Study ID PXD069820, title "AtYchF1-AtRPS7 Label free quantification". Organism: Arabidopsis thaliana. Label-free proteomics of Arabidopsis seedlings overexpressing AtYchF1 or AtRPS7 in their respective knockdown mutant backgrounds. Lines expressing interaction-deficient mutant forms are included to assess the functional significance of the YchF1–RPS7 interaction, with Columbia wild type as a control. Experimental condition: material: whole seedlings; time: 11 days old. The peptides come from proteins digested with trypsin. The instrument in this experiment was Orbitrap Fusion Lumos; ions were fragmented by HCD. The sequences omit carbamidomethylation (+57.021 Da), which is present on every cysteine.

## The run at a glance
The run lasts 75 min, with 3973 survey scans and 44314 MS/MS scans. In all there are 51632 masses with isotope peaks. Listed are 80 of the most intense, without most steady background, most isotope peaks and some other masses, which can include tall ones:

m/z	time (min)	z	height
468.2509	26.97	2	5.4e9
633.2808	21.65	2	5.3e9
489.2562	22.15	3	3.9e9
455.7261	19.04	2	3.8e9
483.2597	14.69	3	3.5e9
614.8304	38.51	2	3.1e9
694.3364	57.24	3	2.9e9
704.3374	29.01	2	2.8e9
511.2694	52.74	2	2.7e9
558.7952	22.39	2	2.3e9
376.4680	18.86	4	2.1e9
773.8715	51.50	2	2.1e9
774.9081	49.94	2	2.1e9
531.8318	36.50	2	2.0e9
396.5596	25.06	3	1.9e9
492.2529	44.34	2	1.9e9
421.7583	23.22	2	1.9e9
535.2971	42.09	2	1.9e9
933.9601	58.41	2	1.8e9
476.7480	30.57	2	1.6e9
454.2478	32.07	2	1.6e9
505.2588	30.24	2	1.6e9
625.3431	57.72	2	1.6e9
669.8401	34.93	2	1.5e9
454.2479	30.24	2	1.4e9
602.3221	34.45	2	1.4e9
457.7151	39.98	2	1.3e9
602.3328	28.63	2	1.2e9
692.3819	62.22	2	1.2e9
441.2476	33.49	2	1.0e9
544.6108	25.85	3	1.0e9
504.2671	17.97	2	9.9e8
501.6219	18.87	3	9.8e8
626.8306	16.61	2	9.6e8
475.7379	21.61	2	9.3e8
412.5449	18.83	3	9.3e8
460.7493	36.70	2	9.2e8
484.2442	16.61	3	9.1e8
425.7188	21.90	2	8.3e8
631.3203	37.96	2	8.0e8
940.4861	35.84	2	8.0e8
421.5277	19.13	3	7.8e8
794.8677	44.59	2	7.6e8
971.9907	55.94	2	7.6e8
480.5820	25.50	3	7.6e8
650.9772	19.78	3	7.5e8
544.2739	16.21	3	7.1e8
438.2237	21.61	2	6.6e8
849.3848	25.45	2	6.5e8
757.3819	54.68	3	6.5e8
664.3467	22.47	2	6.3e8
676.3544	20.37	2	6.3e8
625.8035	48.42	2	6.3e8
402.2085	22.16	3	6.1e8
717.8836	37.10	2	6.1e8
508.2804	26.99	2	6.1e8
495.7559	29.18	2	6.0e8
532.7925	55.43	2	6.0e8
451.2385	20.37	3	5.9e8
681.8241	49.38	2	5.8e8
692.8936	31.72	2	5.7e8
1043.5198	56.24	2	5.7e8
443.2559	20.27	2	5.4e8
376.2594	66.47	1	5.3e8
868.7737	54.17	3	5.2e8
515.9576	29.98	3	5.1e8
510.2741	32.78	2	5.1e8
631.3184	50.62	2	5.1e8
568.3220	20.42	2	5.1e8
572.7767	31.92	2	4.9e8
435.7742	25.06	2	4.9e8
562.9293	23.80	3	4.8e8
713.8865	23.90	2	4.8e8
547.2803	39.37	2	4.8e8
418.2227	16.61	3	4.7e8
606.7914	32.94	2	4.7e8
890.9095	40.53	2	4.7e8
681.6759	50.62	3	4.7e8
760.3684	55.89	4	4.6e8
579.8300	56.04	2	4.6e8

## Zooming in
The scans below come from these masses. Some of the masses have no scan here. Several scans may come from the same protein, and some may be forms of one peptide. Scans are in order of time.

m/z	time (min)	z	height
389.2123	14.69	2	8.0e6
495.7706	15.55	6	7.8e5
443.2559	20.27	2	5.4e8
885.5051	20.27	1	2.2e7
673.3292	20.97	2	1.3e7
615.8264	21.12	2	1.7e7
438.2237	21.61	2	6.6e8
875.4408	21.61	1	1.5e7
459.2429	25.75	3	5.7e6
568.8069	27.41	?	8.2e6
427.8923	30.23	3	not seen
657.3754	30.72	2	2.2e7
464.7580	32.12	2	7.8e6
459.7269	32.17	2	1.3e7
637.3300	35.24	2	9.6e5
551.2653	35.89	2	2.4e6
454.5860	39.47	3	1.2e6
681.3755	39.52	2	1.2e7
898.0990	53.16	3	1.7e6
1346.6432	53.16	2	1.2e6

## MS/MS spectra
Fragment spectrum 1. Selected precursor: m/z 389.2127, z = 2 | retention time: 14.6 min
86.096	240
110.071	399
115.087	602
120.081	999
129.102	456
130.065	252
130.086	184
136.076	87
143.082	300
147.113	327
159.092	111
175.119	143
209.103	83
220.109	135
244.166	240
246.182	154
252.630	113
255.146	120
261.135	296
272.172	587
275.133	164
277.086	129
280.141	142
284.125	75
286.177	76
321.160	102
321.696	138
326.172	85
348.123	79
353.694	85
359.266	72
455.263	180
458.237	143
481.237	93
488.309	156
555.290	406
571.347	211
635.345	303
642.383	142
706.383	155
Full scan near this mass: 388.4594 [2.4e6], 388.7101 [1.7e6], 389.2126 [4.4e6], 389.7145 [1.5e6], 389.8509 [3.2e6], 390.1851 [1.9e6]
Fragment matches: 147.11 = y1 | 246.18 = y2 | 359.27 = y3 | 488.31 = y4 | 635.35 = y5 | 706.38 = y6 | 353.69 = y6++ | 143.08 = b2 | 129.10 = y1-H2O | 130.09 = y1-NH3 | 571.35 = y5-CH4SO | 642.38 = y6-CH4SO | 321.70 = y6-CH4SO++ | 115.09 = a2 | 348.12 = int(AM[Oxidation]E) | 86.10 = L/I immonium
Possible sequences:
* AAM[Oxidation]ELVK, 99%
From: Large ribosomal subunit protein eL13x (RPL13D, Q9FF90) (or a close relative)

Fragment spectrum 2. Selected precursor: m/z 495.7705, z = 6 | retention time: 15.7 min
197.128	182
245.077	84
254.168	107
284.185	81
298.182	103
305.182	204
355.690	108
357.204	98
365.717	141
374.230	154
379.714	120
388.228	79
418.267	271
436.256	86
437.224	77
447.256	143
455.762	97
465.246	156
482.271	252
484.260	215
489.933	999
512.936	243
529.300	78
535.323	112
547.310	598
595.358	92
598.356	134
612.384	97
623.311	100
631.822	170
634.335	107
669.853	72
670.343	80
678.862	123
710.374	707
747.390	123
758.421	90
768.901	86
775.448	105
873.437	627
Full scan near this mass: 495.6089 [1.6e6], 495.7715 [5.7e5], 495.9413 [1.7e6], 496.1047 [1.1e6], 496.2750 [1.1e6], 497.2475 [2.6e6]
Fragment matches: 598.36 = y5 | 634.34 = y11++ | 669.85 = y12++ | 768.90 = y14++ | 512.94 = y14+++ | 436.26 = b4-H2O | 535.32 = b5-H2O
Possible sequences:
* EVKPVPTKPVTQEPTAPKEDEAPPKEK, 60%
From: Protein TIC 62, chloroplastic (TIC62, Q8H0U5), if the peptide is right
Further peaks fit a co-eluting peptide: KKNLQYYEISAK, charge 3, m/z 495.61; its peaks: 305.18 = y3 | 418.27 = y4 | 547.31 = y5 | 612.38 = b5 | 710.37 = y6 | 775.45 = b6 | 873.44 = y7

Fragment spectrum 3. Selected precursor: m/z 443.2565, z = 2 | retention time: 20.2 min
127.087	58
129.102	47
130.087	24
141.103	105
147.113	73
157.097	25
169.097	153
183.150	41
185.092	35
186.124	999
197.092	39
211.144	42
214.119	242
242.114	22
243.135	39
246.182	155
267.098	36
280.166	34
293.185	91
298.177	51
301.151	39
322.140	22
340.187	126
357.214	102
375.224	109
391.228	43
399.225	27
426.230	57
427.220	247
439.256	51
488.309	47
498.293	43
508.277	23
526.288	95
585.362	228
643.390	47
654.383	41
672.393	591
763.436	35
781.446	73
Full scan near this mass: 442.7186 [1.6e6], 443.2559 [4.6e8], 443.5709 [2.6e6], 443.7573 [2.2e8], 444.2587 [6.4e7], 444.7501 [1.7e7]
Fragment matches: 147.11 = y1 | 246.18 = y2 | 375.22 = y3 | 488.31 = y4 | 585.36 = y5 | 293.19 = y5++ | 672.39 = y6 | 214.12 = b2 | 301.15 = b3 | 129.10 = y1-H2O | 130.09 = y1-NH3 | 357.21 = y3-H2O | 654.38 = y6-H2O | 197.09 = b2-NH3 | 186.12 = a2 | 157.10 = int(SP-CO) | 183.15 = int(PI-CO) | 185.09 = int(SP) | 211.14 = int(PI) | 243.14 = int(IE) | 280.17 = int(SPI-H2O) | 298.18 = int(SPI) | 340.19 = int(PIE) | 427.22 = int(SPIE) | 439.26 = int(PIEV)
Possible sequences:
* NVSPIEVK, 99%
From: Photosystem I reaction center subunit II-1, chloroplastic (psaD1, Q9S7H1) (or a close relative)

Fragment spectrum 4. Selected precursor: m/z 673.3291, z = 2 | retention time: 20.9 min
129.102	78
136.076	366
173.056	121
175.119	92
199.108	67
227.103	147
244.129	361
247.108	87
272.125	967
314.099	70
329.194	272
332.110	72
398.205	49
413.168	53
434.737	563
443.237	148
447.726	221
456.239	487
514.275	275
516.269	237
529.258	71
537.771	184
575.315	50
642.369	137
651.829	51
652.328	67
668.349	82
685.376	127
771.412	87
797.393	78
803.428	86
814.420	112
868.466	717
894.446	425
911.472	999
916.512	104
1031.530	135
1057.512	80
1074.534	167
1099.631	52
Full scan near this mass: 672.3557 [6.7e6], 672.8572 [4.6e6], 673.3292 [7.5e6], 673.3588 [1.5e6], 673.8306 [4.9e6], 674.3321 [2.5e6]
Fragment matches: 175.12 = y1 | 329.19 = y3 | 443.24 = y4 | 514.28 = y5 | 685.38 = y6 | 814.42 = y7 | 911.47 = y8 | 456.24 = y8++ | 1074.53 = y9 | 537.77 = y9++ | 173.06 = b2 | 272.13 = b3 | 668.35 = y6-NH3 | 797.39 = y7-NH3 | 894.45 = y8-NH3 | 447.73 = y8-NH3++ | 1057.51 = y9-NH3 | 529.26 = y9-NH3++ | 244.13 = a3 | 199.11 = int(PE-CO) | 227.10 = int(PE) | 398.21 = int(PEK[Carbamyl]) | 136.08 = Y immonium
Possible sequences:
* DGVYPEK[Carbamyl]ANPGR, 90%
From: Photosystem I reaction center subunit II-1, chloroplastic (psaD1, Q9S7H1) (or a close relative)

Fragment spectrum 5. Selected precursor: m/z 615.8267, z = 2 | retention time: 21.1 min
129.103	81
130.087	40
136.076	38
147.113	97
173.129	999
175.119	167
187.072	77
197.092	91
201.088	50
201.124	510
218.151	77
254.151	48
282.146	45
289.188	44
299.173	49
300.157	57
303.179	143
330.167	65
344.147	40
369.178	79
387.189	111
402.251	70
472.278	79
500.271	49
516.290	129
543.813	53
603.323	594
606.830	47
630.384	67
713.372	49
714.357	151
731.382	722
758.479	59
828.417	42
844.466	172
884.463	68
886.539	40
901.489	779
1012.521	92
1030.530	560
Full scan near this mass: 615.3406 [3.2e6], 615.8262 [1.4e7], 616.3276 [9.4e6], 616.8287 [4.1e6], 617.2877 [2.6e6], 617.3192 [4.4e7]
Fragment matches: 175.12 = y1 | 303.18 = y2 | 402.25 = y3 | 516.29 = y4 | 603.32 = y5 | 731.38 = y6 | 844.47 = y7 | 901.49 = y8 | 1030.53 = y9 | 201.12 = b2 | 330.17 = b3 | 387.19 = b4 | 500.27 = b5 | 713.37 = y6-H2O | 714.36 = y6-NH3 | 884.46 = y8-NH3 | 1012.52 = y9-H2O | 369.18 = b4-H2O | 173.13 = a2 | 472.28 = a5 | 187.07 = int(EG) | 282.15 = int(LEG-H2O) | 299.17 = int(GLQ) | 300.16 = int(LEG)
Possible sequences:
* SLEGLQSNVQR, 99%
From: Large ribosomal subunit protein eL13x (RPL13D, Q9FF90)

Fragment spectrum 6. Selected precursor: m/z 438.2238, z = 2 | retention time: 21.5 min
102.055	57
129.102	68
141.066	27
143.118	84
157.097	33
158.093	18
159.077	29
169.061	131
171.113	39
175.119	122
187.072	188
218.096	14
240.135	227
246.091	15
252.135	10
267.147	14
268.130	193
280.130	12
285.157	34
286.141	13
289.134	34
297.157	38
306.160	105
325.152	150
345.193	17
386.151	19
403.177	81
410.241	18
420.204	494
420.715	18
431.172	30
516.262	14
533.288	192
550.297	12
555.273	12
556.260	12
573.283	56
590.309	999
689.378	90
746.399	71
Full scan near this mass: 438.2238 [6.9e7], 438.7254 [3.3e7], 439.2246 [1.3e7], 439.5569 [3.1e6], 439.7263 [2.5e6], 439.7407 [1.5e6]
Fragment matches: 175.12 = y1 | 306.16 = y2 | 420.20 = y3 | 533.29 = y4 | 267.15 = y4++ | 590.31 = y5 | 689.38 = y6 | 345.19 = y6++ | 746.40 = y7 | 187.07 = b2 | 286.14 = b3 | 158.09 = y1-NH3 | 289.13 = y2-NH3 | 403.18 = y3-NH3 | 516.26 = y4-NH3 | 573.28 = y5-NH3 | 169.06 = b2-H2O | 268.13 = b3-H2O | 325.15 = b4-H2O | 102.06 = a1 | 159.08 = a2 | 129.10 = int(GV-CO) | 143.12 = int(GL-CO) | 157.10 = int(GV) | 171.11 = int(GL) | 218.10 = int(NM-CO) | 246.09 = int(NM) | 285.16 = int(GLN)
Possible sequences:
* EGVGLNMR, 99%
From: Photosystem I reaction center subunit II-1, chloroplastic (psaD1, Q9S7H1) (or a close relative)

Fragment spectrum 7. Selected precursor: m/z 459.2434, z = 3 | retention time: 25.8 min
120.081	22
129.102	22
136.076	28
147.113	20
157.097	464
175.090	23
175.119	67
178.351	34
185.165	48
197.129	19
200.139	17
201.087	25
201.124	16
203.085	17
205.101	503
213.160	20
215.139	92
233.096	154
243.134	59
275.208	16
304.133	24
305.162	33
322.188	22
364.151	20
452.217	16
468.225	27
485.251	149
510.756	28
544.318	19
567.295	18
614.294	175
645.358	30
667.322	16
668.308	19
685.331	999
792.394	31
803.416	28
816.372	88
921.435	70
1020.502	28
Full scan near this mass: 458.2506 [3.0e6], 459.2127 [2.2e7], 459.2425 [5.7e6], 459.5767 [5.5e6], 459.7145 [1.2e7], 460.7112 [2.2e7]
Fragment matches: 147.11 = y1 | 275.21 = y2 | 792.39 = y6 | 921.44 = y7 | 1020.50 = y8 | 510.76 = y8++ | 567.30 = y9++ | 243.13 = b2 | 129.10 = y1-H2O | 452.22 = y7-H2O++ | 215.14 = a2
Possible sequences:
* LEIVECDLEKK, 90%
From: Protein TIC 62, chloroplastic (TIC62, Q8H0U5)

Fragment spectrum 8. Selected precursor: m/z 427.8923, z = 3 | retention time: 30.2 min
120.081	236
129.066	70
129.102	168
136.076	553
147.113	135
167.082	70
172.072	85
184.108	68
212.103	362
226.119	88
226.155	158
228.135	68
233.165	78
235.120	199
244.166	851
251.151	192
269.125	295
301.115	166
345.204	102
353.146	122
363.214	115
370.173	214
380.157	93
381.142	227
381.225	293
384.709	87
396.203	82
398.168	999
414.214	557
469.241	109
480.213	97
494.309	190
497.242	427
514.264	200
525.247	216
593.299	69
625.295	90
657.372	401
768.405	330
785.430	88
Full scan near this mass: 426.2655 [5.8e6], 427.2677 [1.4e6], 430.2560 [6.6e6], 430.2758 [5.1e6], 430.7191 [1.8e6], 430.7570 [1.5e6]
Fragment matches: 147.11 = y1 | 244.17 = y2 | 381.23 = y3 | 494.31 = y4 | 657.37 = y5 | 785.43 = y6 | 212.10 = b2 | 269.13 = b3 | 398.17 = b4 | 625.30 = b6 | 129.10 = y1-H2O | 226.16 = y2-H2O | 363.21 = y3-H2O | 768.41 = y6-NH3 | 384.71 = y6-NH3++ | 380.16 = b4-H2O | 381.14 = b4-NH3 | 480.21 = b5-NH3 | 184.11 = a2 | 370.17 = a4 | 172.07 = int(NG) | 228.14 = int(VQ) | 235.12 = int(HP) | 251.15 = int(LH) | 301.12 = int(NGE) | 414.21 = int(YLH) | 136.08 = Y immonium
Possible sequences:
* PNGEVQYLHPK, 99%
From: Photosystem I reaction center subunit II-1, chloroplastic (psaD1, Q9S7H1) (or a close relative)

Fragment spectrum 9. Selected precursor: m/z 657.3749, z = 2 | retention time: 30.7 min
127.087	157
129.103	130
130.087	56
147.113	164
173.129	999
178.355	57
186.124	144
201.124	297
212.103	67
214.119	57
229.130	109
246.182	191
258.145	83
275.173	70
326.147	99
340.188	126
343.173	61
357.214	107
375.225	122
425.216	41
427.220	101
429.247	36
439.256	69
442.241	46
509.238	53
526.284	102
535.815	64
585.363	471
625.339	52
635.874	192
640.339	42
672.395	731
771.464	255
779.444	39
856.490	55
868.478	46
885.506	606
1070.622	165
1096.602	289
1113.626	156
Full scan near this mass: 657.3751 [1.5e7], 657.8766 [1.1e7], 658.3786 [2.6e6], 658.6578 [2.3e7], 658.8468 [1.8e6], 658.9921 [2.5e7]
Compared with scan 3, this peptide measures about 428.24 Da heavier. The peaks in common include scan 3's y1, y2, y3, y5 and y6.
Fragment matches: 147.11 = y1 | 246.18 = y2 | 375.23 = y3 | 585.36 = y5 | 672.40 = y6 | 771.46 = y7 | 885.51 = y8 | 1113.63 = y10 | 201.12 = b2 | 258.15 = b3 | 429.25 = b4 | 129.10 = y1-H2O | 130.09 = y1-NH3 | 357.21 = y3-H2O | 868.48 = y8-NH3 | 1096.60 = y10-NH3 | 173.13 = a2 | 186.12 = int(NV-CO) | 214.12 = int(NV) | 229.13 = int(GK[Carbamyl]) | 340.19 = int(PIE) | 343.17 = int(GK[Carbamyl]N) | 427.22 = int(SPIE) | 439.26 = int(PIEV) | 442.24 = int(GK[Carbamyl]NV)
Possible sequences:
* SIGK[Carbamyl]NVSPIEVK, 90%
From: Photosystem I reaction center subunit II-1, chloroplastic (psaD1, Q9S7H1) (or a close relative)

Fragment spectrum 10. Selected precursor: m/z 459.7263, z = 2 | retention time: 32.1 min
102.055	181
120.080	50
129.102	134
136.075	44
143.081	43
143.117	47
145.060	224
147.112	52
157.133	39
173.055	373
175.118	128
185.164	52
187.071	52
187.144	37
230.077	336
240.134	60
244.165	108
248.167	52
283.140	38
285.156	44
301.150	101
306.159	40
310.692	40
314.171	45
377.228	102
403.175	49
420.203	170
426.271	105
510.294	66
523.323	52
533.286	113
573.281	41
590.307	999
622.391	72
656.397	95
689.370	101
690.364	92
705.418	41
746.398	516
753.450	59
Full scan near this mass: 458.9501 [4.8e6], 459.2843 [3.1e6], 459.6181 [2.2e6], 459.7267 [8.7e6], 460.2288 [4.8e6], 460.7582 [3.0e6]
Relative to scan 6, the neutral mass is about 43.00 Da heavier. Shared peaks include that scan's y1, y2, y3, y4, y5, y6 and y7. Shifted by that mass: that scan's b2 to 230.08.
Fragment matches: 175.12 = y1 | 306.16 = y2 | 420.20 = y3 | 533.29 = y4 | 590.31 = y5 | 689.37 = y6 | 746.40 = y7 | 173.06 = b1 | 230.08 = b2 | 403.18 = y3-NH3 | 573.28 = y5-NH3 | 145.06 = a1 | 301.15 = a3 | 285.16 = int(GLN) | 102.06 = E immonium
Possible sequences:
* [Carbamyl]-EGVGLNMR, 90%
From: Photosystem I reaction center subunit II-1, chloroplastic (psaD1, Q9S7H1) (or a close relative)

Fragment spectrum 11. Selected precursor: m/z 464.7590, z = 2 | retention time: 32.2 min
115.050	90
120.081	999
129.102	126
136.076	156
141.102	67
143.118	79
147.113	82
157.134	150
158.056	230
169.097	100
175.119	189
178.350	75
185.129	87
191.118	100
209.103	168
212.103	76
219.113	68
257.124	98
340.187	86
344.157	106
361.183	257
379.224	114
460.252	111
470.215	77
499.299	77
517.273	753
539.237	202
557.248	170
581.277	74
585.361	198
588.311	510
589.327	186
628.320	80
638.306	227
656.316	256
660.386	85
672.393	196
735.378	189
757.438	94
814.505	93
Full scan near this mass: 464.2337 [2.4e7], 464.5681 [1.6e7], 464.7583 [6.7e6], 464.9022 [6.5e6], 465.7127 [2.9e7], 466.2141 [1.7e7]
Fragment matches: 147.11 = y1 | 585.36 = y5 | 672.39 = y6 | 158.06 = b1 | 257.12 = b2 | 344.16 = b3 | 129.10 = y1-H2O
Possible sequences:
* [Carbamyl]-NVSPIEVK, 40%
From: Photosystem I reaction center subunit II-1, chloroplastic (psaD1, Q9S7H1) (or a close relative), if the peptide is right

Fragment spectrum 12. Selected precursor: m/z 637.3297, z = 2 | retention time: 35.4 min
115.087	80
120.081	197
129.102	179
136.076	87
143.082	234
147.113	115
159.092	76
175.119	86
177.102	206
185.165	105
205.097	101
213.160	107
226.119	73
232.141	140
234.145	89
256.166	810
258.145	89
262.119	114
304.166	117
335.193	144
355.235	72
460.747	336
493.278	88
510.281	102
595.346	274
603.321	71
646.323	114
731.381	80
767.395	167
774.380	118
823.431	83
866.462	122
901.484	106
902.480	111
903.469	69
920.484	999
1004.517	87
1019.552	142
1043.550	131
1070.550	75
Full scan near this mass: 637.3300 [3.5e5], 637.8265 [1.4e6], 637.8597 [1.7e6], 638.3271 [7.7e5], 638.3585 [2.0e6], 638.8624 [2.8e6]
Fragment matches: 175.12 = y1 | 603.32 = y5 | 731.38 = y6 | 901.48 = y8 | 226.12 = b2-H2O | 902.48 = y8 13C
Possible sequences:
* [Carbamyl]-SLEGLQSNVQR, 40%
From: Large ribosomal subunit protein eL13x (RPL13D, Q9FF90), if the peptide is right

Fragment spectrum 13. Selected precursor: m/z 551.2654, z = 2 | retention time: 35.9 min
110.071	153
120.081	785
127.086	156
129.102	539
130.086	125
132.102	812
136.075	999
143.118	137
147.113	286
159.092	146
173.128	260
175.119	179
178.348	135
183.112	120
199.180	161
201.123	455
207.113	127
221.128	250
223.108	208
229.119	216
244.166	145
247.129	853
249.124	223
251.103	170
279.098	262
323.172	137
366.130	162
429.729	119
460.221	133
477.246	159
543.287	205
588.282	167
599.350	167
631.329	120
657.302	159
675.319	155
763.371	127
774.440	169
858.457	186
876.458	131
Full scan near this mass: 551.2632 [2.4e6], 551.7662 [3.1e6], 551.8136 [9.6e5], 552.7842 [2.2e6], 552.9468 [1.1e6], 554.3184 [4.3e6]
Fragment matches: 132.10 = y1 | 247.13 = y2 | 249.12 = b2 | 477.25 = b4 | 229.12 = y2-H2O | 460.22 = b4-NH3 | 588.28 = b5-NH3 | 675.32 = b6-NH3 | 221.13 = a2 | 223.11 = int(SY-CO) | 251.10 = int(SY) | 279.10 = int(YD) | 366.13 = int(SYD) | 120.08 = F immonium | 136.08 = Y immonium
Possible sequences:
* FTGK[Carbamyl]QSYDL, 40%
From: Photosystem I reaction center subunit II-1, chloroplastic (psaD1, Q9S7H1) (or a close relative), if the peptide is right

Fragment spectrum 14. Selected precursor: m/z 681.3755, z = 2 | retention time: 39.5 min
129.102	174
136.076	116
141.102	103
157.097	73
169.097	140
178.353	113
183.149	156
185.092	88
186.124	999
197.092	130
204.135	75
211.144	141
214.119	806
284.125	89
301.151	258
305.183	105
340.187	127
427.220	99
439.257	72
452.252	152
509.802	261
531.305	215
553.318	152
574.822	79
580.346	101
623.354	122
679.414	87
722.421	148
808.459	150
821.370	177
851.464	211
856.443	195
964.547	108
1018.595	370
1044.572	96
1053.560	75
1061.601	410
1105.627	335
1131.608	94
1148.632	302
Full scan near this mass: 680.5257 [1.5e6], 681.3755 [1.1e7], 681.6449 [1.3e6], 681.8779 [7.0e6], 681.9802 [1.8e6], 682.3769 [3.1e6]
Compared with scan 3, this peptide measures about 476.24 Da heavier. Recurring here: that scan's b2 and b3. Shifted by that mass: that scan's y1 to 623.35 (y5 here), y2 to 722.42 (y6 here), y3 to 851.46 (y7 here), y4 to 964.55 (y8 here), y5 to 1061.60 (y9 here).
Fragment matches: 204.14 = y2 | 305.18 = y3 | 452.25 = y4 | 623.35 = y5 | 722.42 = y6 | 851.46 = y7 | 964.55 = y8 | 1061.60 = y9 | 531.31 = y9++ | 1148.63 = y10 | 574.82 = y10++ | 214.12 = b2 | 301.15 = b3 | 129.10 = y1-H2O | 1044.57 = y9-NH3 | 1131.61 = y10-NH3 | 197.09 = b2-NH3 | 284.13 = b3-NH3 | 186.12 = a2 | 157.10 = int(SP-CO) | 183.15 = int(PI-CO) | 185.09 = int(SP) | 211.14 = int(PI) | 340.19 = int(PIE) | 427.22 = int(SPIE) | 439.26 = int(PIEV)
Possible sequences:
* NVSPIEVK[Carbamyl]FTGK, 85%
From: Photosystem I reaction center subunit II-1, chloroplastic (psaD1, Q9S7H1) (or a close relative)

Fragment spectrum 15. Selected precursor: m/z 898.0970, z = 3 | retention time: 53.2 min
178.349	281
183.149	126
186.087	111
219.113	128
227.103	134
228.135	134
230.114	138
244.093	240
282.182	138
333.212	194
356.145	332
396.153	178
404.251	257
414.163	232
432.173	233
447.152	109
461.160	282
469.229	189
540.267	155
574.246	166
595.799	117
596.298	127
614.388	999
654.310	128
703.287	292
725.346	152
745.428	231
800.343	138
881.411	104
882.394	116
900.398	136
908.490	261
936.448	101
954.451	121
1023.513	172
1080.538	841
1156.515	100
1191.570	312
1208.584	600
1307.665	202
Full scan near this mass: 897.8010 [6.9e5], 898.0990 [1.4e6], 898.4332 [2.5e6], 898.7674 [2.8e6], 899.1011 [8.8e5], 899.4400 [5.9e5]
Fragment matches: 333.21 = y3 | 404.25 = y4 | 614.39 = y6 | 745.43 = y7 | 908.49 = y8 | 1023.51 = y9 | 1080.54 = y10 | 1208.58 = y11 | 1307.67 = y12 | 244.09 = b3 | 432.17 = b5 | 900.40 = b9 | 1156.52 = b12 | 1191.57 = y11-NH3 | 595.80 = y11-H2O++ | 596.30 = y11-NH3++ | 414.16 = b5-H2O | 882.39 = b9-H2O | 186.09 = int(AN) | 227.10 = int(PE) | 228.14 = int(QV) | 230.11 = int(TQ) | 282.18 = int(PIA) | 356.15 = int(PEE) | 469.23 = int(PEEL) | 540.27 = int(PEELA) | 654.31 = int(PEELAN)
Possible sequences:
* AGDSTPEELANATQVQGDYMPIASVK, 99%
From: Large ribosomal subunit protein eL13x (RPL13D, Q9FF90)

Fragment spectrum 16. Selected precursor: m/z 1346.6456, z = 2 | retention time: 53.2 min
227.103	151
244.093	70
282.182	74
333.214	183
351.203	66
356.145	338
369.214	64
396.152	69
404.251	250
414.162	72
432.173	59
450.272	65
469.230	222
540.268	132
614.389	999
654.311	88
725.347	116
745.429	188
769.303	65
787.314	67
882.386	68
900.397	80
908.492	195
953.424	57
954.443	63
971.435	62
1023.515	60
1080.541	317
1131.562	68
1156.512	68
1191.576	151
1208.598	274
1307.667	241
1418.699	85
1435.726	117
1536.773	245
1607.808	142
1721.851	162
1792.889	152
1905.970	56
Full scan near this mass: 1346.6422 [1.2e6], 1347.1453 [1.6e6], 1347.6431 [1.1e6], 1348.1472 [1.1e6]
The same neutral mass as scan 15, at another charge and at about the same time. The peaks in common include that scan's y4, y6, y7, y8, y9, y10, y11 and y12.
Fragment matches: 333.21 = y3 | 404.25 = y4 | 614.39 = y6 | 745.43 = y7 | 908.49 = y8 | 1023.52 = y9 | 1080.54 = y10 | 1208.60 = y11 | 1307.67 = y12 | 1435.73 = y13 | 1536.77 = y14 | 1607.81 = y15 | 1721.85 = y16 | 1792.89 = y17 | 1905.97 = y18 | 244.09 = b3 | 432.17 = b5 | 787.31 = b8 | 900.40 = b9 | 971.44 = b10 | 1156.51 = b12 | 1191.58 = y11-NH3 | 1418.70 = y13-NH3 | 414.16 = b5-H2O | 769.30 = b8-H2O | 882.39 = b9-H2O | 953.42 = b10-H2O | 227.10 = int(PE) | 282.18 = int(PIA) | 356.15 = int(PEE) | 369.21 = int(PIAS) | 469.23 = int(PEEL) | 540.27 = int(PEELA) | 654.31 = int(PEELAN)
Possible sequences:
* AGDSTPEELANATQVQGDYMPIASVK, 99%
From: Large ribosomal subunit protein eL13x (RPL13D, Q9FF90)

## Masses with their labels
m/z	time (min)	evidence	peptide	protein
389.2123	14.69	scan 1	AAM[Oxidation]ELVK	RPL13D (or a close relative)
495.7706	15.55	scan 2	EVKPVPTKPVTQEPTAPKEDEAPPKEK (uncertain)	TIC62, if the peptide is right
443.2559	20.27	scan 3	NVSPIEVK	psaD1 (or a close relative)
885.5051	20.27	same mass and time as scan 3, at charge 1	NVSPIEVK	psaD1 (or a close relative)
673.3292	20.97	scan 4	DGVYPEK[Carbamyl]ANPGR	psaD1 (or a close relative)
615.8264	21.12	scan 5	SLEGLQSNVQR	RPL13D
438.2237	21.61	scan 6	EGVGLNMR	psaD1 (or a close relative)
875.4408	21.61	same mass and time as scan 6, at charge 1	EGVGLNMR	psaD1 (or a close relative)
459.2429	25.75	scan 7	LEIVECDLEKK	TIC62
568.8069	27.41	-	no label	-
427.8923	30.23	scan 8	PNGEVQYLHPK	psaD1 (or a close relative)
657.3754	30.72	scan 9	SIGK[Carbamyl]NVSPIEVK	psaD1 (or a close relative)
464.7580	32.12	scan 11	[Carbamyl]-NVSPIEVK (only a guess)	psaD1 (or a close relative), if the peptide is right
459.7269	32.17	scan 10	[Carbamyl]-EGVGLNMR	psaD1 (or a close relative)
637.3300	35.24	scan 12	[Carbamyl]-SLEGLQSNVQR (only a guess)	RPL13D, if the peptide is right
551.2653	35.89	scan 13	FTGK[Carbamyl]QSYDL (only a guess)	psaD1 (or a close relative), if the peptide is right
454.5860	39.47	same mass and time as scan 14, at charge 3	NVSPIEVK[Carbamyl]FTGK	psaD1 (or a close relative)
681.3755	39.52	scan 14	NVSPIEVK[Carbamyl]FTGK	psaD1 (or a close relative)
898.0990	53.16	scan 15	AGDSTPEELANATQVQGDYMPIASVK	RPL13D
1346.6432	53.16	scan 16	AGDSTPEELANATQVQGDYMPIASVK	RPL13D

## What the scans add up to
- Scans 1, 5, 15 and 16: 3 peptides of Large ribosomal subunit protein eL13x (RPL13D, Q9FF90). These scans cover residues 104-114 and 134-166 of its 206 residues. 1 of the peptides could also come from a close relative. Scan 12 may belong here too.
- Scans 3, 4, 6, 8, 9, 10 and 14: 6 peptides of Photosystem I reaction center subunit II-1, chloroplastic (psaD1, Q9S7H1). These scans cover residues 157-203 of its 208 residues. Each could also come from a close relative. Scans 11 and 13 may belong here too.